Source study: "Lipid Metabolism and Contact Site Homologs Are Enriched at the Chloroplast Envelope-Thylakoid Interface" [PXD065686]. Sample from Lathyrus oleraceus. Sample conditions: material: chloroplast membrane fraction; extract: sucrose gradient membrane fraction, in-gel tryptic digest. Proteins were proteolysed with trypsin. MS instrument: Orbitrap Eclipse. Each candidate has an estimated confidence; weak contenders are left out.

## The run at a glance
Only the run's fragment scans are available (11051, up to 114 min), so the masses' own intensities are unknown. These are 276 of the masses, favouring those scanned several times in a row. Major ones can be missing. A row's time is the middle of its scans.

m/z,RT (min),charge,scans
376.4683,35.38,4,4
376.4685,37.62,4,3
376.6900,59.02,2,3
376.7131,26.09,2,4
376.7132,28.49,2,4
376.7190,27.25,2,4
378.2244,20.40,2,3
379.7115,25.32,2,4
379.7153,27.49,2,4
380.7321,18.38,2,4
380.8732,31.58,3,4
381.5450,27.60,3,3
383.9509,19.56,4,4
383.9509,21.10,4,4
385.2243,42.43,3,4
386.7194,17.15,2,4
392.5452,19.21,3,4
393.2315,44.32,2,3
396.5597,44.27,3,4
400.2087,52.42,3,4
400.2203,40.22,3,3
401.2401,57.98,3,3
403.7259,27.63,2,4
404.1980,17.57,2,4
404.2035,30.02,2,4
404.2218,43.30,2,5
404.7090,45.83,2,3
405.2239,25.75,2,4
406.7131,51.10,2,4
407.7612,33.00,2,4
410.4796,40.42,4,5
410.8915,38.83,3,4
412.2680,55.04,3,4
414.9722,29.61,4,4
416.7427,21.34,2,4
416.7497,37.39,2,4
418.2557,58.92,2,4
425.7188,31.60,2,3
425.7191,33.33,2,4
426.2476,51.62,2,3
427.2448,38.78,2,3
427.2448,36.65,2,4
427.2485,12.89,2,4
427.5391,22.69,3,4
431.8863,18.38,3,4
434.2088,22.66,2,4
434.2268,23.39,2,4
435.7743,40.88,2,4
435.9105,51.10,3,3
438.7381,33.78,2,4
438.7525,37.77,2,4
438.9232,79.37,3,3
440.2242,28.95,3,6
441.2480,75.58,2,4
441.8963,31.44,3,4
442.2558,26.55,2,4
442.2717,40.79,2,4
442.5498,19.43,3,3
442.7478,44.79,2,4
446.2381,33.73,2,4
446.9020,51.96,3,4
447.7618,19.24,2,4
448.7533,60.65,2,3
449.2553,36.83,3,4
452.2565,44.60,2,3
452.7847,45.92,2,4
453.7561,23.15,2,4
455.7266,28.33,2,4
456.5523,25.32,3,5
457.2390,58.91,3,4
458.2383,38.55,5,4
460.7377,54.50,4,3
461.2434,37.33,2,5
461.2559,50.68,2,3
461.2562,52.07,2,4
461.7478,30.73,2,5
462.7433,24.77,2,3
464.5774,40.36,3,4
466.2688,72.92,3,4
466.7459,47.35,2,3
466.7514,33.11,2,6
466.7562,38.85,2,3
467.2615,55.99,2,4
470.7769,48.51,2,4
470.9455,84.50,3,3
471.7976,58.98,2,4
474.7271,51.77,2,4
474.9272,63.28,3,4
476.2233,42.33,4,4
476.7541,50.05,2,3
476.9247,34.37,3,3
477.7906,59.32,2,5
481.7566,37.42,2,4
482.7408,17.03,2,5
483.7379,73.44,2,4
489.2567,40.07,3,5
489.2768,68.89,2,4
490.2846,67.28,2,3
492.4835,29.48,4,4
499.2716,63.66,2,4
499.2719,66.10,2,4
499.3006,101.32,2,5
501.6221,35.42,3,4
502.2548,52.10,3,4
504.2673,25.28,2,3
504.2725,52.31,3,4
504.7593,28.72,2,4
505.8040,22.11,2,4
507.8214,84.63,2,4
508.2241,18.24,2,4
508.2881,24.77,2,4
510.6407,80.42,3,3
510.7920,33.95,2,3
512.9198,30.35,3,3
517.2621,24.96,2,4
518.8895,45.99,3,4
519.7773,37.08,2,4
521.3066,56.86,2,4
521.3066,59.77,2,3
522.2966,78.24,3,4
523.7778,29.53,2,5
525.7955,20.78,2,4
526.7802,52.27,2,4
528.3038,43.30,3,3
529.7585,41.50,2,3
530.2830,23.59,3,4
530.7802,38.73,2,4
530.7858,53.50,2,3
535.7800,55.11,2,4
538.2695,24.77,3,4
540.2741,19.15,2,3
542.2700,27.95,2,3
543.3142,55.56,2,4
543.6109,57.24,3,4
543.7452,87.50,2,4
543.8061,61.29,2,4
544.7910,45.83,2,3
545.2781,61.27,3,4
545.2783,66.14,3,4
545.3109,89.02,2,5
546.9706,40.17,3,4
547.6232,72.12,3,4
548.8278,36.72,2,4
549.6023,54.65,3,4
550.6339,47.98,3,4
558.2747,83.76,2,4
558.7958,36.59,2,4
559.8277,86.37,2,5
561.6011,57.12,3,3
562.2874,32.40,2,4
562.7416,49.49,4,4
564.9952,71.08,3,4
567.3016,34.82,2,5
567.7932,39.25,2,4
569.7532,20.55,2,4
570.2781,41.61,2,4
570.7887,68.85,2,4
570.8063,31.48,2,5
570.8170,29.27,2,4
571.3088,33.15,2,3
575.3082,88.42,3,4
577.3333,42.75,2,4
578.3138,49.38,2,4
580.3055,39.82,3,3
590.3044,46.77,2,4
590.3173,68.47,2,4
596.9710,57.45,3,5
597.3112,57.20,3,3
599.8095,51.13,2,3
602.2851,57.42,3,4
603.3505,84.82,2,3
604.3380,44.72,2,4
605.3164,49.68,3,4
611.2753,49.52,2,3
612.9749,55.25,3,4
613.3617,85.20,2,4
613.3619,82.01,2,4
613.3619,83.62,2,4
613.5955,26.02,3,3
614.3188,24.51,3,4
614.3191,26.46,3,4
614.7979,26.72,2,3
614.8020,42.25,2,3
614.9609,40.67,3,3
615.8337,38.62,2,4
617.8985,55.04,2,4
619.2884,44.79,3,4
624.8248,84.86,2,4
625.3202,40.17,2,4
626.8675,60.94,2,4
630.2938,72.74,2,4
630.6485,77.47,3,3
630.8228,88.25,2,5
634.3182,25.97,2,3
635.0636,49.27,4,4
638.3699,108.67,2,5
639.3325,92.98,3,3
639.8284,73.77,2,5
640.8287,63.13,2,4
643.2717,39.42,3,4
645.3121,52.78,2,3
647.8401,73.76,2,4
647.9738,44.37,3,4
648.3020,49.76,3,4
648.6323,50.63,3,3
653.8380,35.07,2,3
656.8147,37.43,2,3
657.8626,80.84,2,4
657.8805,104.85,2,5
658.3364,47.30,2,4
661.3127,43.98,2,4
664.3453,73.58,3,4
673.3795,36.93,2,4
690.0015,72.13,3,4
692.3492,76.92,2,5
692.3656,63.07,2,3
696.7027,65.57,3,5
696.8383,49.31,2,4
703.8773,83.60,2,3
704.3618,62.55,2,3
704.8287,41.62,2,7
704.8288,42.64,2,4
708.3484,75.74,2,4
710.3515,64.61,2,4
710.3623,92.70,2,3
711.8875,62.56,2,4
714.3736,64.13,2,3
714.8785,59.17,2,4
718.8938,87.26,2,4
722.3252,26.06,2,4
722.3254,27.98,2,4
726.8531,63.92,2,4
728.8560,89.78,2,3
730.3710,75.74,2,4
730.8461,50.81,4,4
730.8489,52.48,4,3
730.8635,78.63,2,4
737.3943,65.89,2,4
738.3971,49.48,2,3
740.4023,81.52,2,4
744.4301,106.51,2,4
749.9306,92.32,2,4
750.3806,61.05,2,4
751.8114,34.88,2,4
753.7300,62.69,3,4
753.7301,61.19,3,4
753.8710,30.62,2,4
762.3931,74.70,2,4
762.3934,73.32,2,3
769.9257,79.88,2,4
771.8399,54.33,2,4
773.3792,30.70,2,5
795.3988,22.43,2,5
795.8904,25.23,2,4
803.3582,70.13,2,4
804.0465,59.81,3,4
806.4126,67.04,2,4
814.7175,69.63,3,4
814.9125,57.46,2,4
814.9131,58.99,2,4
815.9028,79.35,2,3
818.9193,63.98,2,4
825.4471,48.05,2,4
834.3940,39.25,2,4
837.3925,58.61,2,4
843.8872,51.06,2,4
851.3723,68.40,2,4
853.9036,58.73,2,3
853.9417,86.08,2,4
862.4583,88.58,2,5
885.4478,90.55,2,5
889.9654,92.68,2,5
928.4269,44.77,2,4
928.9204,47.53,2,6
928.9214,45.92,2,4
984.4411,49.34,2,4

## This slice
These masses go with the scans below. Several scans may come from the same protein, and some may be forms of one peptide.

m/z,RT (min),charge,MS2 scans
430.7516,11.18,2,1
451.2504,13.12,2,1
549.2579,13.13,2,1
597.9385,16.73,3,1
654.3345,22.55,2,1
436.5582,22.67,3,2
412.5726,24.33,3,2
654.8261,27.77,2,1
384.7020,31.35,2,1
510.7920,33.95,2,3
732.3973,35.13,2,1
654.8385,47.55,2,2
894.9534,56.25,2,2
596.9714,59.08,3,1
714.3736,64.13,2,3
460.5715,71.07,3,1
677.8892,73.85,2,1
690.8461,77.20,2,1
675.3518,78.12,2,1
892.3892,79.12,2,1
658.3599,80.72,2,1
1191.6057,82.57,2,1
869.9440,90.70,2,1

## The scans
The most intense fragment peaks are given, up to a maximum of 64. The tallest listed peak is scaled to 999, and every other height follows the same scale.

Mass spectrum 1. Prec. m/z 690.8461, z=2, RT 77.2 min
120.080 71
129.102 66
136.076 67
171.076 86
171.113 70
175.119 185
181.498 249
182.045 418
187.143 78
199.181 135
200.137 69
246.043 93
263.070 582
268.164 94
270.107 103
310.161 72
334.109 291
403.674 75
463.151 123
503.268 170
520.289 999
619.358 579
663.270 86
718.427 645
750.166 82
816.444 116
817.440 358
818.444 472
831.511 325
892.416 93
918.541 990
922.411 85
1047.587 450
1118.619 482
Top hit: not identified

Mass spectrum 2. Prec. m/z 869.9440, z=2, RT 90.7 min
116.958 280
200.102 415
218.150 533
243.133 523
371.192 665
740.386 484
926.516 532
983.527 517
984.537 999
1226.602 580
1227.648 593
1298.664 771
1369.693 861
Top hit: LEQAADQGPFFGFIAK
Assignment confidence: 90%
Source protein: Light-harvesting complex-like protein ohp2 (KIW84_065149, A0A9D5A721)
Peak labels:
116.958 280 none
200.102 415 QA internal
218.150 533 y2
243.133 523 b2
371.192 665 b3
740.386 484 none
926.516 532 y8
983.527 517 y9
984.537 999 none
1226.602 580 y11
1227.648 593 none
1298.664 771 none
1369.693 861 none

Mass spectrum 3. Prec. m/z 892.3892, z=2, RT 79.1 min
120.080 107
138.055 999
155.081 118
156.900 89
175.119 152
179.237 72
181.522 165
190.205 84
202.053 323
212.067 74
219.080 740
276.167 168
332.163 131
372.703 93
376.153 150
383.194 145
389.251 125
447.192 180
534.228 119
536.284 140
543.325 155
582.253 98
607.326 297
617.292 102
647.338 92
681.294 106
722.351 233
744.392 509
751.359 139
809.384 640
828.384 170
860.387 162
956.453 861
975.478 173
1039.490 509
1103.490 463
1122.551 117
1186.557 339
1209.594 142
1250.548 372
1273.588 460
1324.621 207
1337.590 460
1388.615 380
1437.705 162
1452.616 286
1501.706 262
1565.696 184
Top hit: AM[Oxidation]LDSFMFSDAM[Dioxidation]LTR
Assignment confidence: 60%
Lower-ranked matches: AM[Oxidation]LDSFM[Dioxidation]FSDAMLTR (25%)
Source protein: Inactive ATP-dependent zinc metalloprotease FTSHI 2 (KIW84_058165, A0A9D5APW6)
Peak labels for the leading candidate:
120.080 107 imm F
138.055 999 none
155.081 118 b2-CH4SO
156.900 89 none
175.119 152 y1
179.237 72 none
181.522 165 none
190.205 84 none
202.053 323 none
212.067 74 none
219.080 740 b2
276.167 168 y2
332.163 131 b3
372.703 93 none
376.153 150 M[Oxidation]LD internal
383.194 145 b4-CH4SO
389.251 125 y3
447.192 180 b4
534.228 119 b5
536.284 140 none
543.325 155 none
582.253 98 none
607.326 297 none
617.292 102 b6-CH4SO
647.338 92 none
681.294 106 b6
722.351 233 none
744.392 509 none
751.359 139 none
809.384 640 none
828.384 170 none
860.387 162 precursor-CH4SO++
956.453 861 none
975.478 173 none
1039.490 509 none
1103.490 463 y9
1122.551 117 none
1186.557 339 none
1209.594 142 none
1250.548 372 y10
1273.588 460 none
1324.621 207 none
1337.590 460 y11
1388.615 380 none
1437.705 162 none
1452.616 286 y12
1501.706 262 none
1565.696 184 y13

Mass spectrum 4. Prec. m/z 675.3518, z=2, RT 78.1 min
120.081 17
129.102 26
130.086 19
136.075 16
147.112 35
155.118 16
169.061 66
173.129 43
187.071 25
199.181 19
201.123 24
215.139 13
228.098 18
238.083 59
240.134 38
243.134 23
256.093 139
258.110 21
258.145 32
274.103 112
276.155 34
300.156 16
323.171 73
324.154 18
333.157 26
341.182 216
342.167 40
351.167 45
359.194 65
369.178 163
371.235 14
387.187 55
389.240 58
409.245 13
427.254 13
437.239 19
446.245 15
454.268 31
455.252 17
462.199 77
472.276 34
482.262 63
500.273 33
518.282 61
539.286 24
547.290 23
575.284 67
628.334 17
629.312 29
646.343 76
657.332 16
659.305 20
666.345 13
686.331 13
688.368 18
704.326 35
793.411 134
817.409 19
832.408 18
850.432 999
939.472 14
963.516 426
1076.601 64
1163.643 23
Top hit: EGSLLGFQELEK
Assignment confidence: 99%
Source protein: Uncharacterized protein (KIW84_012798, A0A9D5BIE5)
Peak labels:
120.081 17 imm F
129.102 26 y1-H2O
130.086 19 y1-NH3
136.075 16 none
147.112 35 y1
155.118 16 none
169.061 66 b2-H2O
173.129 43 SL-CO internal
187.071 25 b2
199.181 19 none
201.123 24 SL internal
215.139 13 EL-CO internal
228.098 18 none
238.083 59 none
240.134 38 none
243.134 23 EL internal
256.093 139 b3-H2O
258.110 21 QE internal
258.145 32 y2-H2O
274.103 112 b3
276.155 34 y2
300.156 16 none
323.171 73 none
324.154 18 none
333.157 26 GFQ internal
341.182 216 none
342.167 40 none
351.167 45 none
359.194 65 a4
369.178 163 b4-H2O
371.235 14 none
387.187 55 b4
389.240 58 y3
409.245 13 none
427.254 13 none
437.239 19 none
446.245 15 none
454.268 31 none
455.252 17 none
462.199 77 GFQE internal
472.276 34 a5
482.262 63 y8++
500.273 33 b5
518.282 61 y4
539.286 24 b6-H2O
547.290 23 none
575.284 67 none
628.334 17 y5-H2O
629.312 29 y5-NH3
646.343 76 y5
657.332 16 none
659.305 20 none
666.345 13 precursor-H2O++
686.331 13 none
688.368 18 none
704.326 35 none
793.411 134 y6
817.409 19 none
832.408 18 none
850.432 999 y7
939.472 14 none
963.516 426 y8
1076.601 64 y9
1163.643 23 y10

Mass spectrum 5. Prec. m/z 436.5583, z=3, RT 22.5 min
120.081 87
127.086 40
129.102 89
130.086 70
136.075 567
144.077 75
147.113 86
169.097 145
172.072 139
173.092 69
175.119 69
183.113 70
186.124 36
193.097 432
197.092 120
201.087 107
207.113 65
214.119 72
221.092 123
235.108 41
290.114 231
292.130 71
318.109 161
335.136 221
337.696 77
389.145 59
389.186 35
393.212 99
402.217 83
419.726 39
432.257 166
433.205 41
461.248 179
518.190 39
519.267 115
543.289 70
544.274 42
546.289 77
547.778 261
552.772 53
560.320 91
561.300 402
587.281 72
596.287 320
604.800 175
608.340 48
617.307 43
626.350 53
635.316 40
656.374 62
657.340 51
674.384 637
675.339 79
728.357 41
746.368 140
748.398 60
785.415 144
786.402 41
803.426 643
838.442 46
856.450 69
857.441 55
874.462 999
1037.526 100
Top hit: VNGYAEIEREK
Assignment confidence: 99%
Source protein: ATP synthase subunit b, chloroplastic (atpF, P08214)
Peak labels:
120.081 87 none
127.086 40 none
129.102 89 y1-H2O
130.086 70 y1-NH3
136.075 567 imm Y
144.077 75 NG-CO internal
147.113 86 y1
169.097 145 none
172.072 139 NG internal
173.092 69 AE-CO internal
175.119 69 none
183.113 70 none
186.124 36 a2
193.097 432 GY-CO internal
197.092 120 b2-NH3
201.087 107 AE internal
207.113 65 YA-CO internal
214.119 72 b2
221.092 123 GY internal
235.108 41 YA internal
290.114 231 none
292.130 71 GYA internal
318.109 161 none
335.136 221 NGY internal
337.696 77 y5++
389.145 59 none
389.186 35 none
393.212 99 y6-H2O++
402.217 83 y6++
419.726 39 none
432.257 166 y3
433.205 41 none
461.248 179 none
518.190 39 none
519.267 115 y8++
543.289 70 y4-H2O
544.274 42 y4-NH3
546.289 77 none
547.778 261 y9++
552.772 53 none
560.320 91 none
561.300 402 y4
587.281 72 none
596.287 320 y10-NH3++
604.800 175 y10++
608.340 48 none
617.307 43 none
626.350 53 none
635.316 40 none
656.374 62 y5-H2O
657.340 51 none
674.384 637 y5
675.339 79 none
728.357 41 none
746.368 140 none
748.398 60 none
785.415 144 y6-H2O
786.402 41 y6-NH3
803.426 643 y6
838.442 46 none
856.450 69 y7-H2O
857.441 55 y7-NH3
874.462 999 y7
1037.526 100 y8

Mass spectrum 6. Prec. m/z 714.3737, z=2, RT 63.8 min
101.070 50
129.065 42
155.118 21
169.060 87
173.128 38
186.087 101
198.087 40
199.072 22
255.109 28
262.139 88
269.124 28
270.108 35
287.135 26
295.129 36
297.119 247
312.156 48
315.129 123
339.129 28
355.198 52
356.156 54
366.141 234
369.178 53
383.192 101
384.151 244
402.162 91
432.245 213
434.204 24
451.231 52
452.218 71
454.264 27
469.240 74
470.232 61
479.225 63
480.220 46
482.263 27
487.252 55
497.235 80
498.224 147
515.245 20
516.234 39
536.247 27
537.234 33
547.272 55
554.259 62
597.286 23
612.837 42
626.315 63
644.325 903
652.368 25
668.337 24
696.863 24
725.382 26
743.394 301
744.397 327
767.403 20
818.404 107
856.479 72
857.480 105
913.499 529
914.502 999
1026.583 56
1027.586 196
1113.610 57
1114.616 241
Top hit: EGQSIGIVPDGIDK
Assignment confidence: 99%
Source protein: Ferredoxin--NADP reductase, leaf isozyme, chloroplastic (PETH, P10933)
Peak labels:
101.070 50 imm Q
129.065 42 none
155.118 21 none
169.060 87 b2-H2O
173.128 38 none
186.087 101 GQ internal
198.087 40 none
199.072 22 none
255.109 28 none
262.139 88 y2
269.124 28 none
270.108 35 PDG internal
287.135 26 a3
295.129 36 none
297.119 247 b3-H2O
312.156 48 VPD internal
315.129 123 b3
339.129 28 none
355.198 52 none
356.156 54 none
366.141 234 none
369.178 53 VPDG internal
383.192 101 PDGI internal
384.151 244 b4-H2O
402.162 91 b4
432.245 213 y4
434.204 24 none
451.231 52 none
452.218 71 none
454.264 27 none
469.240 74 none
470.232 61 none
479.225 63 none
480.220 46 none
482.263 27 none
487.252 55 a5
497.235 80 b5-H2O
498.224 147 b5-NH3
515.245 20 b5
516.234 39 none
536.247 27 none
537.234 33 none
547.272 55 y5
554.259 62 b6-H2O
597.286 23 none
612.837 42 none
626.315 63 y6-H2O
644.325 903 y6
652.368 25 none
668.337 24 none
696.863 24 none
725.382 26 y7-H2O
743.394 301 y7
744.397 327 none
767.403 20 none
818.404 107 none
856.479 72 y8
857.480 105 none
913.499 529 y9
914.502 999 none
1026.583 56 y10
1027.586 196 none
1113.610 57 y11
1114.616 241 none

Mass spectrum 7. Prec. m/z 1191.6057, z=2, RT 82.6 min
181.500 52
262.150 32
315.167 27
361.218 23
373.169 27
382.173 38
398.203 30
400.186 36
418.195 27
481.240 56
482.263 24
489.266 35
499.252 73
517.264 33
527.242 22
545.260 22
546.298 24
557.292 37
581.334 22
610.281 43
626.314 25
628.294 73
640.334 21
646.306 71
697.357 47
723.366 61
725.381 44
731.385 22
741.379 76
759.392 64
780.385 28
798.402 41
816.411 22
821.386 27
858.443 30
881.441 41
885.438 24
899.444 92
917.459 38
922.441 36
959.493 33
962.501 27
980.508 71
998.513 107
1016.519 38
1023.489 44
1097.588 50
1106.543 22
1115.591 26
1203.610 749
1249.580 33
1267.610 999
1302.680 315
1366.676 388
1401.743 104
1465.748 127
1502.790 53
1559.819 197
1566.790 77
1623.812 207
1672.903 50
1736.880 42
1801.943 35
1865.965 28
Top hit: TTASGVELGTVVPFTTM[Oxidation]QNAVSR
Assignment confidence: 99%
Source protein: Dihydrolipoamide acetyltransferase component of pyruvate dehydrogenase complex (KIW84_065047, A0A9D5A927)
Peak labels:
181.500 52 none
262.150 32 y2
315.167 27 ASGV internal
361.218 23 y3
373.169 27 SGVE internal
382.173 38 none
398.203 30 none
400.186 36 b5-H2O
418.195 27 b5
481.240 56 none
482.263 24 none
489.266 35 a6
499.252 73 b6-H2O
517.264 33 b6
527.242 22 none
545.260 22 none
546.298 24 y5
557.292 37 none
581.334 22 none
610.281 43 none
626.314 25 none
628.294 73 b7-H2O
640.334 21 none
646.306 71 b7
697.357 47 none
723.366 61 none
725.381 44 none
731.385 22 none
741.379 76 b8-H2O
759.392 64 b8
780.385 28 none
798.402 41 b9-H2O
816.411 22 b9
821.386 27 y7
858.443 30 y8-CH4SO
881.441 41 none
885.438 24 none
899.444 92 b10-H2O
917.459 38 b10
922.441 36 y8
959.493 33 y9-CH4SO
962.501 27 none
980.508 71 none
998.513 107 b11-H2O
1016.519 38 b11
1023.489 44 y9
1097.588 50 b12-H2O
1106.543 22 none
1115.591 26 b12
1203.610 749 y11-CH4SO
1249.580 33 y11-H2O
1267.610 999 y11
1302.680 315 y12-CH4SO
1366.676 388 y12
1401.743 104 y13-CH4SO
1465.748 127 y13
1502.790 53 y14-CH4SO
1559.819 197 y15-CH4SO
1566.790 77 y14
1623.812 207 y15
1672.903 50 y16-CH4SO
1736.880 42 y16
1801.943 35 y17-CH4SO
1865.965 28 y17

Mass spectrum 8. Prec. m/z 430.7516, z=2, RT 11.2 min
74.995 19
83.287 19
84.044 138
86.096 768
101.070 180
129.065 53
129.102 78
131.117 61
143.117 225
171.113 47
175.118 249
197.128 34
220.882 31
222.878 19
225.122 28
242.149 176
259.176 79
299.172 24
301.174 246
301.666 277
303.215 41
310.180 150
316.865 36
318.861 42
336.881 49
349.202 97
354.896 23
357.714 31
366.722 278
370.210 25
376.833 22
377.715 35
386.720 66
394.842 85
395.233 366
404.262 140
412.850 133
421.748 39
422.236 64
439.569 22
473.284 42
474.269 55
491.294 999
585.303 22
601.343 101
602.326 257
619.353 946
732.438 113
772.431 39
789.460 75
Top hit: AGLQSTKR
Assignment confidence: 99%
Source protein: Protease Do-like 1 (KIW84_011471, A0A9D5GUQ2)
Peak labels:
74.995 19 none
83.287 19 none
84.044 138 imm Q-NH3
86.096 768 imm L/I
101.070 180 a2
129.065 53 b2
129.102 78 none
131.117 61 none
143.117 225 GL-CO internal
171.113 47 GL internal
175.118 249 y1
197.128 34 none
220.882 31 none
222.878 19 none
225.122 28 none
242.149 176 b3
259.176 79 none
299.172 24 GLQ internal
301.174 246 y5-H2O++
301.666 277 y5-NH3++
303.215 41 y2
310.180 150 y5++
316.865 36 none
318.861 42 none
336.881 49 none
349.202 97 none
354.896 23 none
357.714 31 y6-H2O++
366.722 278 y6++
370.210 25 b4
376.833 22 none
377.715 35 none
386.720 66 y7-NH3++
394.842 85 none
395.233 366 y7++
404.262 140 y3
412.850 133 none
421.748 39 precursor-H2O++
422.236 64 precursor-NH3++
439.569 22 none
473.284 42 y4-H2O
474.269 55 y4-NH3
491.294 999 y4
585.303 22 none
601.343 101 y5-H2O
602.326 257 y5-NH3
619.353 946 y5
732.438 113 y6
772.431 39 y7-NH3
789.460 75 y7

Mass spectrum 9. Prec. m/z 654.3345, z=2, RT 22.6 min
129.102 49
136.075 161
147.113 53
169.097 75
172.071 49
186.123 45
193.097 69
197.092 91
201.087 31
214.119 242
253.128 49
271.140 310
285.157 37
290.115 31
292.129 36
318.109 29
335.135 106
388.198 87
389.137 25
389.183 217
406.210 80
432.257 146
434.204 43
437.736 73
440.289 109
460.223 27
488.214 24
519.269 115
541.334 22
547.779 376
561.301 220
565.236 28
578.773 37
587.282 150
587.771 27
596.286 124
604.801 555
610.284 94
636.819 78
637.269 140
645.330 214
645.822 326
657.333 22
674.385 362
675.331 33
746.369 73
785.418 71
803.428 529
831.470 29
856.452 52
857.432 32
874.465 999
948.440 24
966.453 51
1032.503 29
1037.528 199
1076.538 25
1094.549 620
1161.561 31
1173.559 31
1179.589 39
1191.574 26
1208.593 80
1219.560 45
The same neutral mass as scan 5, at another charge and at about the same time. Recurring here: that scan's y4, y5, y6, y7, y8, y8++, y9++ and y10++.
Top hit: VNGYAEIEREK
Assignment confidence: 99%
Source protein: ATP synthase subunit b, chloroplastic (atpF, P08214)
Peak labels:
129.102 49 y1-H2O
136.075 161 imm Y
147.113 53 y1
169.097 75 none
172.071 49 NG internal
186.123 45 a2
193.097 69 none
197.092 91 b2-NH3
201.087 31 AE internal
214.119 242 b2
253.128 49 b3-H2O
271.140 310 b3
285.157 37 none
290.115 31 none
292.129 36 GYA internal
318.109 29 none
335.135 106 NGY internal
388.198 87 none
389.137 25 none
389.183 217 none
406.210 80 a4
432.257 146 y3
434.204 43 b4
437.736 73 y7++
440.289 109 none
460.223 27 none
488.214 24 b5-NH3
519.269 115 y8++
541.334 22 none
547.779 376 y9++
561.301 220 y4
565.236 28 none
578.773 37 none
587.282 150 none
587.771 27 none
596.286 124 y10-NH3++
604.801 555 y10++
610.284 94 none
636.819 78 none
637.269 140 none
645.330 214 precursor-H2O++
645.822 326 precursor-NH3++
657.333 22 none
674.385 362 y5
675.331 33 none
746.369 73 none
785.418 71 y6-H2O
803.428 529 y6
831.470 29 none
856.452 52 y7-H2O
857.432 32 y7-NH3
874.465 999 y7
948.440 24 none
966.453 51 none
1032.503 29 none
1037.528 199 y8
1076.538 25 y9-H2O
1094.549 620 y9
1161.561 31 b10
1173.559 31 none
1179.589 39 none
1191.574 26 y10-NH3
1208.593 80 y10
1219.560 45 none

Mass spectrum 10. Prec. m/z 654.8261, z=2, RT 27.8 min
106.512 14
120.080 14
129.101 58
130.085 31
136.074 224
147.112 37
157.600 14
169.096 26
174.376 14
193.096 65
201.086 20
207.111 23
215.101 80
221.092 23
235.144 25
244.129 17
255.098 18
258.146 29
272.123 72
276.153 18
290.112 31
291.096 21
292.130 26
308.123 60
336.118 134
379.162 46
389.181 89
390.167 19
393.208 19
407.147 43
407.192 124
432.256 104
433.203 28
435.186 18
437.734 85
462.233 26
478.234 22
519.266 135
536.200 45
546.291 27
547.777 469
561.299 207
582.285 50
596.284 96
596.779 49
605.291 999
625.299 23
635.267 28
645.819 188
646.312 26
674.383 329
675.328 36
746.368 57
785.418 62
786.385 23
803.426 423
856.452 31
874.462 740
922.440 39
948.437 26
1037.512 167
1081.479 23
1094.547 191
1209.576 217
Compared with scan 9, this peptide measures about 0.98 Da heavier. Recurring here: that scan's y4, y5, y6, y7, y7++, y8++, y9 and y9++. Moved by the same mass, divided by the ion's charge: scan 9's b2 to 215.101, b3 to 272.123, b4 to 435.186, y10 to 1209.576, y10++ to 605.291.
Top hit: VN[Deamidated]GYAEIEREK
Assignment confidence: 99%
Source protein: ATP synthase subunit b, chloroplastic (atpF, P08214)
Peak labels:
106.512 14 none
120.080 14 none
129.101 58 y1-H2O
130.085 31 y1-NH3
136.074 224 imm Y
147.112 37 y1
157.600 14 none
169.096 26 none
174.376 14 none
193.096 65 GY-CO internal
201.086 20 AE internal
207.111 23 none
215.101 80 b2
221.092 23 GY internal
235.144 25 none
244.129 17 a3
255.098 18 b3-NH3
258.146 29 y2-H2O
272.123 72 b3
276.153 18 y2
290.112 31 none
291.096 21 none
292.130 26 GYA internal
308.123 60 none
336.118 134 N[Deamidated]GY internal
379.162 46 none
389.181 89 none
390.167 19 none
393.208 19 y6-H2O++
407.147 43 none
407.192 124 a4
432.256 104 y3
433.203 28 none
435.186 18 b4
437.734 85 y7++
462.233 26 none
478.234 22 none
519.266 135 y8++
536.200 45 none
546.291 27 none
547.777 469 y9++
561.299 207 y4
582.285 50 none
596.284 96 y10-H2O++
596.779 49 y10-NH3++
605.291 999 y10++
625.299 23 none
635.267 28 b6
645.819 188 precursor-H2O++
646.312 26 precursor-NH3++
674.383 329 y5
675.328 36 none
746.368 57 none
785.418 62 y6-H2O
786.385 23 none
803.426 423 y6
856.452 31 y7-H2O
874.462 740 y7
922.440 39 none
948.437 26 none
1037.512 167 none
1081.479 23 none
1094.547 191 y9
1209.576 217 y10

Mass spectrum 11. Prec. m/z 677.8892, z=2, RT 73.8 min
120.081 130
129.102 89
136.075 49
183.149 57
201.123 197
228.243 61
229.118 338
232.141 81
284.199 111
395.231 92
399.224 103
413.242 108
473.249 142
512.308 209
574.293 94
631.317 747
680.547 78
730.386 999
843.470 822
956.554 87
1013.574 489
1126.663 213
Top hit: VELGLIVGTGPSGR
Assignment confidence: 99%
Source protein: Dihydrolipoamide acetyltransferase component of pyruvate dehydrogenase complex (KIW84_065047, A0A9D5A927)
Peak labels:
120.081 130 none
129.102 89 none
136.075 49 none
183.149 57 none
201.123 197 a2
228.243 61 none
229.118 338 b2
232.141 81 y2
284.199 111 LGL internal
395.231 92 none
399.224 103 b4
413.242 108 ELGL internal
473.249 142 y5
512.308 209 b5
574.293 94 y6
631.317 747 y7
680.547 78 none
730.386 999 y8
843.470 822 y9
956.554 87 y10
1013.574 489 y11
1126.663 213 y12

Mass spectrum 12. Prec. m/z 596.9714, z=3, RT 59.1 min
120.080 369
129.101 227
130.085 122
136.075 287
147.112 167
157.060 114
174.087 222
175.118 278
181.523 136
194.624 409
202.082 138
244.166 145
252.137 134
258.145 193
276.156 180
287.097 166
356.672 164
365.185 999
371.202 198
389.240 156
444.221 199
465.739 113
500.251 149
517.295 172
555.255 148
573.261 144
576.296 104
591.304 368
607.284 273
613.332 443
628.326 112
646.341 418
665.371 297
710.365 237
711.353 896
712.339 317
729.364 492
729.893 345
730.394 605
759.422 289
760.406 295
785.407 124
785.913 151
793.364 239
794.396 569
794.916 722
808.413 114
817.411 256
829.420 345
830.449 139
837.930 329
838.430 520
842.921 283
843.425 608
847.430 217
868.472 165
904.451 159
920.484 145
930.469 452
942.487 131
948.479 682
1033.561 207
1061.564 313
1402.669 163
Top hit: NSEELRETAIEQLEK
Assignment confidence: 99%
Source protein: ATP synthase subunit b, chloroplastic (atpF, P08214)
Peak labels:
120.080 369 none
129.101 227 y1-H2O
130.085 122 y1-NH3
136.075 287 none
147.112 167 y1
157.060 114 none
174.087 222 a2
175.118 278 none
181.523 136 none
194.624 409 none
202.082 138 b2
244.166 145 none
252.137 134 none
258.145 193 y2-H2O
276.156 180 y2
287.097 166 none
356.672 164 b6-NH3++
365.185 999 b6++
371.202 198 none
389.240 156 y3
444.221 199 none
465.739 113 none
500.251 149 none
517.295 172 y4
555.255 148 none
573.261 144 none
576.296 104 none
591.304 368 precursor-NH3+++
607.284 273 none
613.332 443 none
628.326 112 y5-H2O
646.341 418 y5
665.371 297 y11++
710.365 237 none
711.353 896 b6-H2O
712.339 317 none
729.364 492 b6
729.893 345 y12++
730.394 605 y12++ isotope
759.422 289 y6
760.406 295 none
785.407 124 y13-H2O++
785.913 151 y13-NH3++
793.364 239 none
794.396 569 none
794.916 722 none
808.413 114 none
817.411 256 none
829.420 345 y14-NH3++
830.449 139 y7
837.930 329 y14++
838.430 520 y14++ isotope
842.921 283 none
843.425 608 none
847.430 217 none
868.472 165 none
904.451 159 none
920.484 145 none
930.469 452 none
942.487 131 none
948.479 682 none
1033.561 207 none
1061.564 313 none
1402.669 163 none
Probably mixed in: RVDELFSTIPEDGRR, 3+, precursor 597.31. Ions: y1 175.118, b3 371.202, b5 613.332, b7 847.430, b8 948.479, b9 1061.564

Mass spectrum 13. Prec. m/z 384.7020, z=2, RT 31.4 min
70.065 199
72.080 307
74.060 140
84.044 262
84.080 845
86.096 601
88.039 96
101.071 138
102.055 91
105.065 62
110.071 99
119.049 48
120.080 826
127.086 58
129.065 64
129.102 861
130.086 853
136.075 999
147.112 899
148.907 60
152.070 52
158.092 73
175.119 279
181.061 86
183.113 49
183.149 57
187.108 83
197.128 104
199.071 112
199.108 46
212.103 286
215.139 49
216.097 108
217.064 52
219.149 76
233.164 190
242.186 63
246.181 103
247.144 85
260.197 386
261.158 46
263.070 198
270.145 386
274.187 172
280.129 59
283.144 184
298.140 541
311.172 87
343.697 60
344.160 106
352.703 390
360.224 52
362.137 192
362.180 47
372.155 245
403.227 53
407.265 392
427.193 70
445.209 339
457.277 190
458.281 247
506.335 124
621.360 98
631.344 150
Top hit: unidentified

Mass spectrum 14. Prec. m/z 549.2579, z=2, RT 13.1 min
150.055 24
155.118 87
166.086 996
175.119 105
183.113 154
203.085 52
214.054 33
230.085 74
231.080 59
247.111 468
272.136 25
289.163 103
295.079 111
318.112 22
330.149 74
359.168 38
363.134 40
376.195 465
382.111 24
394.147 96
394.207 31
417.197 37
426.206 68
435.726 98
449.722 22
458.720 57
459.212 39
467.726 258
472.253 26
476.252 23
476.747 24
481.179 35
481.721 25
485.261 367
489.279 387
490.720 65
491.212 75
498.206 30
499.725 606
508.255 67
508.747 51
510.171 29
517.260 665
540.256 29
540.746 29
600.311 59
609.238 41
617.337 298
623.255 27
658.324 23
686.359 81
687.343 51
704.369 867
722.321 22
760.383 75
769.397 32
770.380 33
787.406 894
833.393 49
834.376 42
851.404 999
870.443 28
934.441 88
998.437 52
Top hit: VM[Oxidation]M[Oxidation]SQLSNR
Assignment confidence: 99%
Source protein: Uncharacterized protein (KIW84_030279, A0A9D5AZ73)
Peak labels:
150.055 24 none
155.118 87 none
166.086 996 none
175.119 105 y1
183.113 154 b2-CH4SO
203.085 52 none
214.054 33 none
230.085 74 none
231.080 59 none
247.111 468 b2
272.136 25 y2-NH3
289.163 103 y2
295.079 111 M[Oxidation]M[Oxidation] internal
318.112 22 none
330.149 74 b3-CH4SO
359.168 38 y3-NH3
363.134 40 M[Oxidation]SQ internal
376.195 465 y3
382.111 24 M[Oxidation]M[Oxidation]S internal
394.147 96 b3
394.207 31 y7-CH4SO++
417.197 37 y7-H2O++
426.206 68 y7++
435.726 98 none
449.722 22 none
458.720 57 none
459.212 39 none
467.726 258 y8-CH4SO++
472.253 26 y4-NH3
476.252 23 none
476.747 24 none
481.179 35 b4
481.721 25 none
485.261 367 none
489.279 387 y4
490.720 65 y8-H2O++
491.212 75 y8-NH3++
498.206 30 none
499.725 606 y8++
508.255 67 none
508.747 51 none
510.171 29 M[Oxidation]M[Oxidation]SQ internal
517.260 665 precursor-CH4SO++
540.256 29 precursor-H2O++
540.746 29 precursor-NH3++
600.311 59 y5-NH3
609.238 41 b5
617.337 298 y5
623.255 27 none
658.324 23 b6-CH4SO
686.359 81 y6-H2O
687.343 51 y6-NH3
704.369 867 y6
722.321 22 b6
760.383 75 none
769.397 32 none
770.380 33 none
787.406 894 y7-CH4SO
833.393 49 y7-H2O
834.376 42 y7-NH3
851.404 999 y7
870.443 28 none
934.441 88 y8-CH4SO
998.437 52 y8

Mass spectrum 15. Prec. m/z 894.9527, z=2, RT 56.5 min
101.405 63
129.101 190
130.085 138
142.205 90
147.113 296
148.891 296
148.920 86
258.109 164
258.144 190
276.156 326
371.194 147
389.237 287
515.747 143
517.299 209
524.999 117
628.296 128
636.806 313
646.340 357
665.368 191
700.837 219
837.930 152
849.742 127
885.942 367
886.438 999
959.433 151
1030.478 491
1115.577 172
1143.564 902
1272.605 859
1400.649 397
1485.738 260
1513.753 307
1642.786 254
The same neutral mass as scan 12, at another charge, but 3 min earlier. Shared peaks include that scan's y1, y2, y3, y4, y5, y11++ and y14++.
Top hit: NSEELRETAIEQLEK
Assignment confidence: 99%
Source protein: ATP synthase subunit b, chloroplastic (atpF, P08214)
Peak labels:
101.405 63 none
129.101 190 y1-H2O
130.085 138 y1-NH3
142.205 90 none
147.113 296 y1
148.891 296 none
148.920 86 none
258.109 164 EQ internal
258.144 190 y2-H2O
276.156 326 y2
371.194 147 IEQ internal
389.237 287 y3
515.747 143 b9++
517.299 209 y4
524.999 117 none
628.296 128 b11-NH3++
636.806 313 b11++
646.340 357 y5
665.368 191 y11++
700.837 219 b12++
837.930 152 y14++
849.742 127 none
885.942 367 precursor-H2O++
886.438 999 precursor-NH3++
959.433 151 b8
1030.478 491 b9
1115.577 172 none
1143.564 902 b10
1272.605 859 b11
1400.649 397 b12
1485.738 260 none
1513.753 307 b13
1642.786 254 b14

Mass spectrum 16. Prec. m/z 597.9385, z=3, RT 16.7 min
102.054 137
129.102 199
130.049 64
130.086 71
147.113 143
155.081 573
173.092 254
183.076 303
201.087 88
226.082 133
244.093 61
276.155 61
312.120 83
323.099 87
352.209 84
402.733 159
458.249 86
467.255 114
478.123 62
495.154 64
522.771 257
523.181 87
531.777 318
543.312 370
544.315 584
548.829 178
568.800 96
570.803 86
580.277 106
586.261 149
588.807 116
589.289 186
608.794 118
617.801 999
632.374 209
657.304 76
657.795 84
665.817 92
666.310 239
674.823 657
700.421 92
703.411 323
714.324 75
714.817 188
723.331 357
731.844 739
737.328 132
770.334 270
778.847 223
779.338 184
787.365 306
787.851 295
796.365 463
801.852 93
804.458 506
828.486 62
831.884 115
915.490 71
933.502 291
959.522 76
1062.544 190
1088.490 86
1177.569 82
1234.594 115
Top hit: EAENNGDEETASRLEK
Assignment confidence: 99%
Source protein: Uncharacterized protein (KIW84_030279, A0A9D5AZ73)
Peak labels:
102.054 137 a1
129.102 199 y1-H2O
130.049 64 none
130.086 71 y1-NH3
147.113 143 y1
155.081 573 none
173.092 254 a2
183.076 303 b2-H2O
201.087 88 b2
226.082 133 EN-H2O internal
244.093 61 EN internal
276.155 61 y2
312.120 83 b3-H2O
323.099 87 none
352.209 84 y6++
402.733 159 y7++
458.249 86 y8-H2O++
467.255 114 y8++
478.123 62 none
495.154 64 none
522.771 257 y9-H2O++
523.181 87 none
531.777 318 y9++
543.312 370 none
544.315 584 none
548.829 178 none
568.800 96 none
570.803 86 none
580.277 106 none
586.261 149 none
588.807 116 none
589.289 186 y10++
608.794 118 y11-H2O++
617.801 999 y11++
632.374 209 y5
657.304 76 none
657.795 84 none
665.817 92 y12-H2O++
666.310 239 y12-NH3++
674.823 657 y12++
700.421 92 none
703.411 323 y6
714.324 75 none
714.817 188 none
723.331 357 y13-NH3++
731.844 739 y13++
737.328 132 none
770.334 270 none
778.847 223 none
779.338 184 none
787.365 306 y14-H2O++
787.851 295 y14-NH3++
796.365 463 y14++
801.852 93 none
804.458 506 y7
828.486 62 none
831.884 115 y15++
915.490 71 y8-H2O
933.502 291 y8
959.522 76 none
1062.544 190 y9
1088.490 86 none
1177.569 82 y10
1234.594 115 y11

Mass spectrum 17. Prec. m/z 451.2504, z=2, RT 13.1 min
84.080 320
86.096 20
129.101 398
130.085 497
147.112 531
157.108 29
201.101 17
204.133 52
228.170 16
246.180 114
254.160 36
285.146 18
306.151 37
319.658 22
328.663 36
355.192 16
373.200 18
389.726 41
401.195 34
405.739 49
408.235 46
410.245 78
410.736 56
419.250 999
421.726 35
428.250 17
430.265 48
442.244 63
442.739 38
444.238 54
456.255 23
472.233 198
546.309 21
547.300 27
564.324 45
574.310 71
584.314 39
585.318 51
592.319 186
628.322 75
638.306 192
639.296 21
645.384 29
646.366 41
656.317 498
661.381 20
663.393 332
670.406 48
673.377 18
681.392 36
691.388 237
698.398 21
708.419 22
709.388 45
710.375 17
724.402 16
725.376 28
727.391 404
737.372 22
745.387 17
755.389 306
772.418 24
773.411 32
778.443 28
Top hit: RPM[Oxidation]APSVK
Assignment confidence: 99%
Source protein: Light-harvesting complex-like protein ohp2 (KIW84_065149, A0A9D5A721)
Peak labels:
84.080 320 imm K-NH3
86.096 20 none
129.101 398 y1-H2O
130.085 497 y1-NH3
147.112 531 y1
157.108 29 none
201.101 17 none
204.133 52 none
228.170 16 y2-H2O
246.180 114 y2
254.160 36 b2
285.146 18 b5++
306.151 37 none
319.658 22 b6-H2O++
328.663 36 b6++
355.192 16 none
373.200 18 y7++
389.726 41 none
401.195 34 b3
405.739 49 none
408.235 46 b4-CH4SO
410.245 78 none
410.736 56 none
419.250 999 precursor-CH4SO++
421.726 35 none
428.250 17 none
430.265 48 y4
442.244 63 precursor-H2O++
442.739 38 precursor-NH3++
444.238 54 a4
456.255 23 none
472.233 198 b4
546.309 21 none
547.300 27 none
564.324 45 none
574.310 71 none
584.314 39 none
585.318 51 none
592.319 186 b6-CH4SO
628.322 75 a6
638.306 192 b6-H2O
639.296 21 b6-NH3
645.384 29 none
646.366 41 none
656.317 498 b6
661.381 20 none
663.393 332 none
670.406 48 none
673.377 18 none
681.392 36 y7-CH4SO
691.388 237 b7-CH4SO
698.398 21 none
708.419 22 none
709.388 45 none
710.375 17 none
724.402 16 none
725.376 28 none
727.391 404 a7
737.372 22 b7-H2O
745.387 17 y7
755.389 306 b7
772.418 24 none
773.411 32 none
778.443 28 none

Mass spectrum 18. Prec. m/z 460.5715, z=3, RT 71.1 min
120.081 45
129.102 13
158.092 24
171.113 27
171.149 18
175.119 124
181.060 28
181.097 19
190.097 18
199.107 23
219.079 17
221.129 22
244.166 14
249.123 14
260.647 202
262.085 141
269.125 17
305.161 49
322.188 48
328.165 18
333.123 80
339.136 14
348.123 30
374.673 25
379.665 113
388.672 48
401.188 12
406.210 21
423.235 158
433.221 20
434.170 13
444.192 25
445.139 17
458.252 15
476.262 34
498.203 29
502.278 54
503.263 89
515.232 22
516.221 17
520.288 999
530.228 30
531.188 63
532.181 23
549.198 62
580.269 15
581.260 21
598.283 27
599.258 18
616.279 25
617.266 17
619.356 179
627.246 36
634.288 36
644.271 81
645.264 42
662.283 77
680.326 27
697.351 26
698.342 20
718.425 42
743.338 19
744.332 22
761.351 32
Top hit: NM[Oxidation]AESLVVPTFR
Assignment confidence: 99%
Source protein: Dihydrolipoamide acetyltransferase component of pyruvate dehydrogenase complex (KIW84_065047, A0A9D5A927)
Peak labels:
120.081 45 imm F
129.102 13 none
158.092 24 y1-NH3
171.113 27 PT-CO internal
171.149 18 none
175.119 124 y1
181.060 28 none
181.097 19 PT-H2O internal
190.097 18 none
199.107 23 PT internal
219.079 17 M[Oxidation]A internal
221.129 22 TF-CO internal
244.166 14 none
249.123 14 TF internal
260.647 202 y4++
262.085 141 b2
269.125 17 b3-CH4SO
305.161 49 y2-NH3
322.188 48 y2
328.165 18 none
333.123 80 b3
339.136 14 none
348.123 30 M[Oxidation]AE internal
374.673 25 none
379.665 113 none
388.672 48 none
401.188 12 none
406.210 21 y3-NH3
423.235 158 y3
433.221 20 none
434.170 13 none
444.192 25 none
445.139 17 b4-NH3
458.252 15 none
476.262 34 none
498.203 29 none
502.278 54 y4-H2O
503.263 89 y4-NH3
515.232 22 none
516.221 17 none
520.288 999 y4
530.228 30 none
531.188 63 b5-H2O
532.181 23 none
549.198 62 b5
580.269 15 none
581.260 21 none
598.283 27 b6-CH4SO
599.258 18 none
616.279 25 none
617.266 17 none
619.356 179 y5
627.246 36 none
634.288 36 a6
644.271 81 b6-H2O
645.264 42 none
662.283 77 b6
680.326 27 none
697.351 26 b7-CH4SO
698.342 20 none
718.425 42 y6
743.338 19 b7-H2O
744.332 22 none
761.351 32 b7

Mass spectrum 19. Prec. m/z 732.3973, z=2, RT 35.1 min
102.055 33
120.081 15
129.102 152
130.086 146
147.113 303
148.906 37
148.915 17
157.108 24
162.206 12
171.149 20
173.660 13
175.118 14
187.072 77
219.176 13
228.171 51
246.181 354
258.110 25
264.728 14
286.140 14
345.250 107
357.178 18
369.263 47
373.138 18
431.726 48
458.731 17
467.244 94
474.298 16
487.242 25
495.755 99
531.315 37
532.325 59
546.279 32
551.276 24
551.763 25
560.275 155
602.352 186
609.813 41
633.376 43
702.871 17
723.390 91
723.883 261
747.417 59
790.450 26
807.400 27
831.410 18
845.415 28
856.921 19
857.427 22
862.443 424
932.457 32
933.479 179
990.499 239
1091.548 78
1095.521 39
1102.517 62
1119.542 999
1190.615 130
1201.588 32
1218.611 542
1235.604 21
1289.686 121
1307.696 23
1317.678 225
Top hit: RLVYTNDAGEVVK
Assignment confidence: 99%
Source protein: Ferredoxin--NADP reductase, leaf isozyme, chloroplastic (PETH, P10933)
Peak labels:
102.055 33 imm E
120.081 15 none
129.102 152 y1-H2O
130.086 146 y1-NH3
147.113 303 y1
148.906 37 none
148.915 17 none
157.108 24 none
162.206 12 none
171.149 20 none
173.660 13 none
175.118 14 none
187.072 77 DA internal
219.176 13 none
228.171 51 y2-H2O
246.181 354 y2
258.110 25 AGE internal
264.728 14 none
286.140 14 GEV internal
345.250 107 y3
357.178 18 AGEV internal
369.263 47 b3
373.138 18 DAGE internal
431.726 48 b7++
458.731 17 b8-NH3++
467.244 94 b8++
474.298 16 y4
487.242 25 b9-NH3++
495.755 99 b9++
531.315 37 y5
532.325 59 b4
546.279 32 none
551.276 24 b10-H2O++
551.763 25 b10-NH3++
560.275 155 b10++
602.352 186 y6
609.813 41 b11++
633.376 43 b5
702.871 17 none
723.390 91 precursor-H2O++
723.883 261 precursor-NH3++
747.417 59 b6
790.450 26 none
807.400 27 none
831.410 18 none
845.415 28 b7-NH3
856.921 19 none
857.427 22 none
862.443 424 b7
932.457 32 y9
933.479 179 b8
990.499 239 b9
1091.548 78 a10
1095.521 39 y10
1102.517 62 b10-NH3
1119.542 999 b10
1190.615 130 a11
1201.588 32 b11-NH3
1218.611 542 b11
1235.604 21 none
1289.686 121 y12-H2O
1307.696 23 y12
1317.678 225 b12

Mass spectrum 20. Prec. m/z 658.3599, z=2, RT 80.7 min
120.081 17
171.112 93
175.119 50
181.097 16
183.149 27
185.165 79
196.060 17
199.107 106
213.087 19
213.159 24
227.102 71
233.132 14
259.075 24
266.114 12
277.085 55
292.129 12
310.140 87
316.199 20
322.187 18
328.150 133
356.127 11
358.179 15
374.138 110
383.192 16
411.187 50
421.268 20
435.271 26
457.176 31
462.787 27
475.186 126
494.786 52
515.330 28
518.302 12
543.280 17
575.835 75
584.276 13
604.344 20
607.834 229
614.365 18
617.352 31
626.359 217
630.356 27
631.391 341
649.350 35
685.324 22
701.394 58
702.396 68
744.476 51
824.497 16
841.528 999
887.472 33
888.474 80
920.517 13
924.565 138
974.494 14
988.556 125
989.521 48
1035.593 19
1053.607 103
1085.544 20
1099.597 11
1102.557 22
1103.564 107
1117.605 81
Top hit: TPEM[Oxidation]PLPVLFR
Assignment confidence: 99%
Source protein: Inactive ATP-dependent zinc metalloprotease FTSHI 2 (KIW84_058165, A0A9D5APW6)
Peak labels:
120.081 17 imm F
171.112 93 a2
175.119 50 y1
181.097 16 b2-H2O
183.149 27 none
185.165 79 none
196.060 17 none
199.107 106 b2
213.087 19 none
213.159 24 none
227.102 71 PE internal
233.132 14 none
259.075 24 EM[Oxidation]-H2O internal
266.114 12 none
277.085 55 EM[Oxidation] internal
292.129 12 none
310.140 87 b3-H2O
316.199 20 y5++
322.187 18 y2
328.150 133 b3
356.127 11 PEM[Oxidation]-H2O internal
358.179 15 M[Oxidation]PL internal
374.138 110 PEM[Oxidation] internal
383.192 16 none
411.187 50 b4-CH4SO
421.268 20 y7++
435.271 26 y3
457.176 31 b4-H2O
462.787 27 y8-CH4SO++
475.186 126 b4
494.786 52 y8++
515.330 28 none
518.302 12 none
543.280 17 none
575.835 75 y10-CH4SO++
584.276 13 PEM[Oxidation]PL internal
604.344 20 none
607.834 229 y10++
614.365 18 y5-NH3
617.352 31 none
626.359 217 precursor-CH4SO++
630.356 27 none
631.391 341 y5
649.350 35 precursor-H2O++
685.324 22 b6
701.394 58 none
702.396 68 none
744.476 51 y6
824.497 16 y7-NH3
841.528 999 y7
887.472 33 none
888.474 80 none
920.517 13 none
924.565 138 y8-CH4SO
974.494 14 none
988.556 125 y8
989.521 48 none
1035.593 19 none
1053.607 103 y9-CH4SO
1085.544 20 none
1099.597 11 y9-H2O
1102.557 22 none
1103.564 107 none
1117.605 81 y9
Probably mixed in: VINTWADIINR, 2+, precursor 657.86. Ions: b2 213.159, y4 515.330, y5 630.356, y6 701.394, y7 887.472, y9 1102.557

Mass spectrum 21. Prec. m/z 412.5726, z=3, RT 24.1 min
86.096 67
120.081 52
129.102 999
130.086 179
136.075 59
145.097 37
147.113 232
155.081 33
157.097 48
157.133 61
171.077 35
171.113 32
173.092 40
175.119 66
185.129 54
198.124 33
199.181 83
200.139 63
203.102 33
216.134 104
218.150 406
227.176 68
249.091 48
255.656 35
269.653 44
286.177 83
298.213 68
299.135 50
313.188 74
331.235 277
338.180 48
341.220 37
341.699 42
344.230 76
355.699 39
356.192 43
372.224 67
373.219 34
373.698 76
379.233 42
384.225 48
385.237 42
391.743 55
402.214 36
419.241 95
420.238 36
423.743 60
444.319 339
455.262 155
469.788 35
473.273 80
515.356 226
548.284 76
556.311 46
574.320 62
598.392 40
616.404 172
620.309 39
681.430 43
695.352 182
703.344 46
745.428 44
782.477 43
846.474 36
Top hit: SKGVTM[Oxidation]TALLAK
Assignment confidence: 99%
Source protein: Dihydrolipoamide acetyltransferase component of pyruvate dehydrogenase complex (KIW84_065047, A0A9D5A927)
Peak labels:
86.096 67 imm L/I
120.081 52 none
129.102 999 y1-H2O
130.086 179 y1-NH3
136.075 59 none
145.097 37 TA-CO internal
147.113 232 y1
155.081 33 TA-H2O internal
157.097 48 GV internal
157.133 61 AL-CO internal
171.077 35 none
171.113 32 none
173.092 40 TA internal
175.119 66 none
185.129 54 AL internal
198.124 33 b2-H2O
199.181 83 LL-CO internal
200.139 63 y2-H2O
203.102 33 none
216.134 104 b2
218.150 406 y2
227.176 68 LL internal
249.091 48 TM[Oxidation] internal
255.656 35 none
269.653 44 none
286.177 83 TAL internal
298.213 68 ALL internal
299.135 50 none
313.188 74 none
331.235 277 y3
338.180 48 none
341.220 37 none
341.699 42 none
344.230 76 a4
355.699 39 none
356.192 43 none
372.224 67 b4
373.219 34 y7-H2O++
373.698 76 none
379.233 42 none
384.225 48 none
385.237 42 none
391.743 55 none
402.214 36 none
419.241 95 none
420.238 36 none
423.743 60 y8-H2O++
444.319 339 y4
455.262 155 b5-H2O
469.788 35 none
473.273 80 b5
515.356 226 y5
548.284 76 none
556.311 46 b6-CH4SO
574.320 62 none
598.392 40 y6-H2O
616.404 172 y6
620.309 39 b6
681.430 43 none
695.352 182 none
703.344 46 b7-H2O
745.428 44 y7-H2O
782.477 43 none
846.474 36 y8-H2O

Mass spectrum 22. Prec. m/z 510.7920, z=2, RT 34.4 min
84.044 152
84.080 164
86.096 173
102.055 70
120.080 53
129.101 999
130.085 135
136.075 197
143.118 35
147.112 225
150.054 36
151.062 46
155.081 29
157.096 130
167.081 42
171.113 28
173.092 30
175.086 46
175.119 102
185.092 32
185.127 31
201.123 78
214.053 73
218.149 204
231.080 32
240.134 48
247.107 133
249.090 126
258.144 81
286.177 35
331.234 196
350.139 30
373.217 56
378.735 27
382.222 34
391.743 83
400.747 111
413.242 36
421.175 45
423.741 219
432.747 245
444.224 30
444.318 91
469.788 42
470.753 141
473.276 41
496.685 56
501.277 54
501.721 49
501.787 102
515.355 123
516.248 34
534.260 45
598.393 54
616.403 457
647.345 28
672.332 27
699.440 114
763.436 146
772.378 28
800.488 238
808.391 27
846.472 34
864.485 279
Top hit: GVTM[Oxidation]TAILAK
Assignment confidence: 50%
Lower-ranked matches: GVTM[Oxidation]TALLAK (50%)
Source protein: Dihydrolipoamide acetyltransferase component of pyruvate dehydrogenase complex (KIW84_065047, A0A9D5A927)
Peak labels for the leading candidate:
84.044 152 none
84.080 164 imm K-NH3
86.096 173 imm L/I
102.055 70 none
120.080 53 none
129.101 999 a2
130.085 135 y1-NH3
136.075 197 none
143.118 35 none
147.112 225 y1
150.054 36 none
151.062 46 none
155.081 29 TA-H2O internal
157.096 130 b2
167.081 42 none
171.113 28 none
173.092 30 TA internal
175.086 46 none
175.119 102 none
185.092 32 none
185.127 31 AI internal
201.123 78 y2-NH3
214.053 73 none
218.149 204 y2
231.080 32 TM[Oxidation]-H2O internal
240.134 48 b3-H2O
247.107 133 none
249.090 126 TM[Oxidation] internal
258.144 81 b3
286.177 35 TAI internal
331.234 196 y3
350.139 30 TM[Oxidation]T internal
373.217 56 y7-H2O++
378.735 27 none
382.222 34 y7++
391.743 83 none
400.747 111 y8-CH4SO++
413.242 36 none
421.175 45 TM[Oxidation]TA internal
423.741 219 y8-H2O++
432.747 245 y8++
444.224 30 none
444.318 91 y4
469.788 42 none
470.753 141 none
473.276 41 y9-H2O++
496.685 56 none
501.277 54 none
501.721 49 none
501.787 102 precursor-H2O++
515.355 123 y5
516.248 34 none
534.260 45 none
598.393 54 y6-H2O
616.403 457 y6
647.345 28 none
672.332 27 b7-H2O
699.440 114 y7-CH4SO
763.436 146 y7
772.378 28 none
800.488 238 y8-CH4SO
808.391 27 none
846.472 34 y8-H2O
864.485 279 y8

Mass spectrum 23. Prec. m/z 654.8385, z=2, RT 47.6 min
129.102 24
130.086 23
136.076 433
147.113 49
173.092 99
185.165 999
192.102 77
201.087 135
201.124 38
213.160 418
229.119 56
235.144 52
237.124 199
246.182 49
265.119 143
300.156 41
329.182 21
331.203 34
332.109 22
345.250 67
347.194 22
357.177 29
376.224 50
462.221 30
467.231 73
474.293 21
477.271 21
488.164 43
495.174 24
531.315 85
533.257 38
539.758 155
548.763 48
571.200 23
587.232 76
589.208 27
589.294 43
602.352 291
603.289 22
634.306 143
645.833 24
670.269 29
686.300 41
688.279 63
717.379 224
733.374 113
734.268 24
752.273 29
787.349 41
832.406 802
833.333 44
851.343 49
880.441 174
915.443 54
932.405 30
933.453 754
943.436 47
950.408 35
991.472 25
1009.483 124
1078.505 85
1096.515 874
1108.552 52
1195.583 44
Relative to scan 19, the neutral mass is about 155.12 Da lighter. The peaks in common include that scan's y1, y2, y3, y4, y5 and y6.
Top hit: LVYTN[Deamidated]DAGEVVK
Assignment confidence: 99%
Source protein: Ferredoxin--NADP reductase, leaf isozyme, chloroplastic (PETH, P10933)
Peak labels:
129.102 24 y1-H2O
130.086 23 y1-NH3
136.076 433 imm Y
147.113 49 y1
173.092 99 none
185.165 999 a2
192.102 77 none
201.087 135 none
201.124 38 EV-CO internal
213.160 418 b2
229.119 56 EV internal
235.144 52 none
237.124 199 YT-CO internal
246.182 49 y2
265.119 143 YT internal
300.156 41 none
329.182 21 none
331.203 34 none
332.109 22 TN[Deamidated]D internal
345.250 67 y3
347.194 22 none
357.177 29 AGEV internal
376.224 50 b3
462.221 30 none
467.231 73 y9++
474.293 21 y4
477.271 21 b4
488.164 43 none
495.174 24 YTN[Deamidated]D internal
531.315 85 y5
533.257 38 none
539.758 155 y10-H2O++
548.763 48 y10++
571.200 23 none
587.232 76 none
589.208 27 none
589.294 43 y11-H2O++
602.352 291 y6
603.289 22 none
634.306 143 none
645.833 24 precursor-H2O++
670.269 29 none
686.300 41 none
688.279 63 none
717.379 224 y7
733.374 113 none
734.268 24 none
752.273 29 none
787.349 41 none
832.406 802 y8
833.333 44 none
851.343 49 none
880.441 174 none
915.443 54 y9-H2O
932.405 30 none
933.453 754 y9
943.436 47 none
950.408 35 none
991.472 25 none
1009.483 124 none
1078.505 85 y10-H2O
1096.515 874 y10
1108.552 52 none
1195.583 44 y11

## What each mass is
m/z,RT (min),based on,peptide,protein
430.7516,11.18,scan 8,AGLQSTKR,Protease Do-like 1 (A0A9D5GUQ2)
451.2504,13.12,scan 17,RPM[Oxidation]APSVK,Light-harvesting complex-like protein ohp2 (A0A9D5A721)
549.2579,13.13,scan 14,VM[Oxidation]M[Oxidation]SQLSNR,Uncharacterized protein (A0A9D5AZ73)
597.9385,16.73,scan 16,EAENNGDEETASRLEK,Uncharacterized protein (A0A9D5AZ73)
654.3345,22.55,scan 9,VNGYAEIEREK,atpF
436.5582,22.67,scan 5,VNGYAEIEREK,atpF
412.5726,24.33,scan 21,SKGVTM[Oxidation]TALLAK,Dihydrolipoamide acetyltransferase component of pyruvate dehydrogenase complex (A0A9D5A927)
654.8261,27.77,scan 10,VN[Deamidated]GYAEIEREK,atpF
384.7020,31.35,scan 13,not assigned,-
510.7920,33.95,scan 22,GVTM[Oxidation]TAILAK (I or L uncertain),Dihydrolipoamide acetyltransferase component of pyruvate dehydrogenase complex (A0A9D5A927)
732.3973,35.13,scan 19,RLVYTNDAGEVVK,PETH
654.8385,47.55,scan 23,LVYTN[Deamidated]DAGEVVK,PETH
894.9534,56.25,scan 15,NSEELRETAIEQLEK,atpF
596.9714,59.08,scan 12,NSEELRETAIEQLEK,atpF
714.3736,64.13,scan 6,EGQSIGIVPDGIDK,PETH
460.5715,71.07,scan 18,NM[Oxidation]AESLVVPTFR,Dihydrolipoamide acetyltransferase component of pyruvate dehydrogenase complex (A0A9D5A927)
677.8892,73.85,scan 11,VELGLIVGTGPSGR,Dihydrolipoamide acetyltransferase component of pyruvate dehydrogenase complex (A0A9D5A927)
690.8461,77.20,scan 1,not assigned,-
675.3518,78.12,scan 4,EGSLLGFQELEK,Uncharacterized protein (A0A9D5BIE5)
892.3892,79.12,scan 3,AM[Oxidation]LDSFMFSDAM[Dioxidation]LTR (site uncertain),Inactive ATP-dependent zinc metalloprotease FTSHI 2 (A0A9D5APW6)
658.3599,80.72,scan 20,TPEM[Oxidation]PLPVLFR,Inactive ATP-dependent zinc metalloprotease FTSHI 2 (A0A9D5APW6)
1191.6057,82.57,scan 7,TTASGVELGTVVPFTTM[Oxidation]QNAVSR,Dihydrolipoamide acetyltransferase component of pyruvate dehydrogenase complex (A0A9D5A927)
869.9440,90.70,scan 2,LEQAADQGPFFGFIAK,Light-harvesting complex-like protein ohp2 (A0A9D5A721)

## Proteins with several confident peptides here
- Scans 2 and 17: 2 peptides of Light-harvesting complex-like protein ohp2 (KIW84_065149, A0A9D5A721). These scans cover residues 76-83 and 140-155 of its 199 residues.
- Scans 3 and 20: 2 peptides of Inactive ATP-dependent zinc metalloprotease FTSHI 2 (KIW84_058165, A0A9D5APW6). These scans cover residues 201-211 and 721-735 of its 888 residues.
- Scans 5, 9, 10, 12 and 15: 2 peptides of ATP synthase subunit b, chloroplastic (atpF, P08214). These scans cover residues 55-69 and 86-96 of its 172 residues.
- Scans 6, 19 and 23: 3 peptides of Ferredoxin--NADP reductase, leaf isozyme, chloroplastic (PETH, P10933). These scans cover residues 118-131 and 163-175 of its 360 residues.
- Scans 7, 11, 18, 21 and 22: 5 peptides of Dihydrolipoamide acetyltransferase component of pyruvate dehydrogenase complex (KIW84_065047, A0A9D5A927). These scans cover residues 195-208, 237-271 and 290-301 of its 466 residues.
- Scans 14 and 16: 2 peptides of Uncharacterized protein (KIW84_030279, A0A9D5AZ73). These scans cover residues 153-168 and 173-181 of its 347 residues.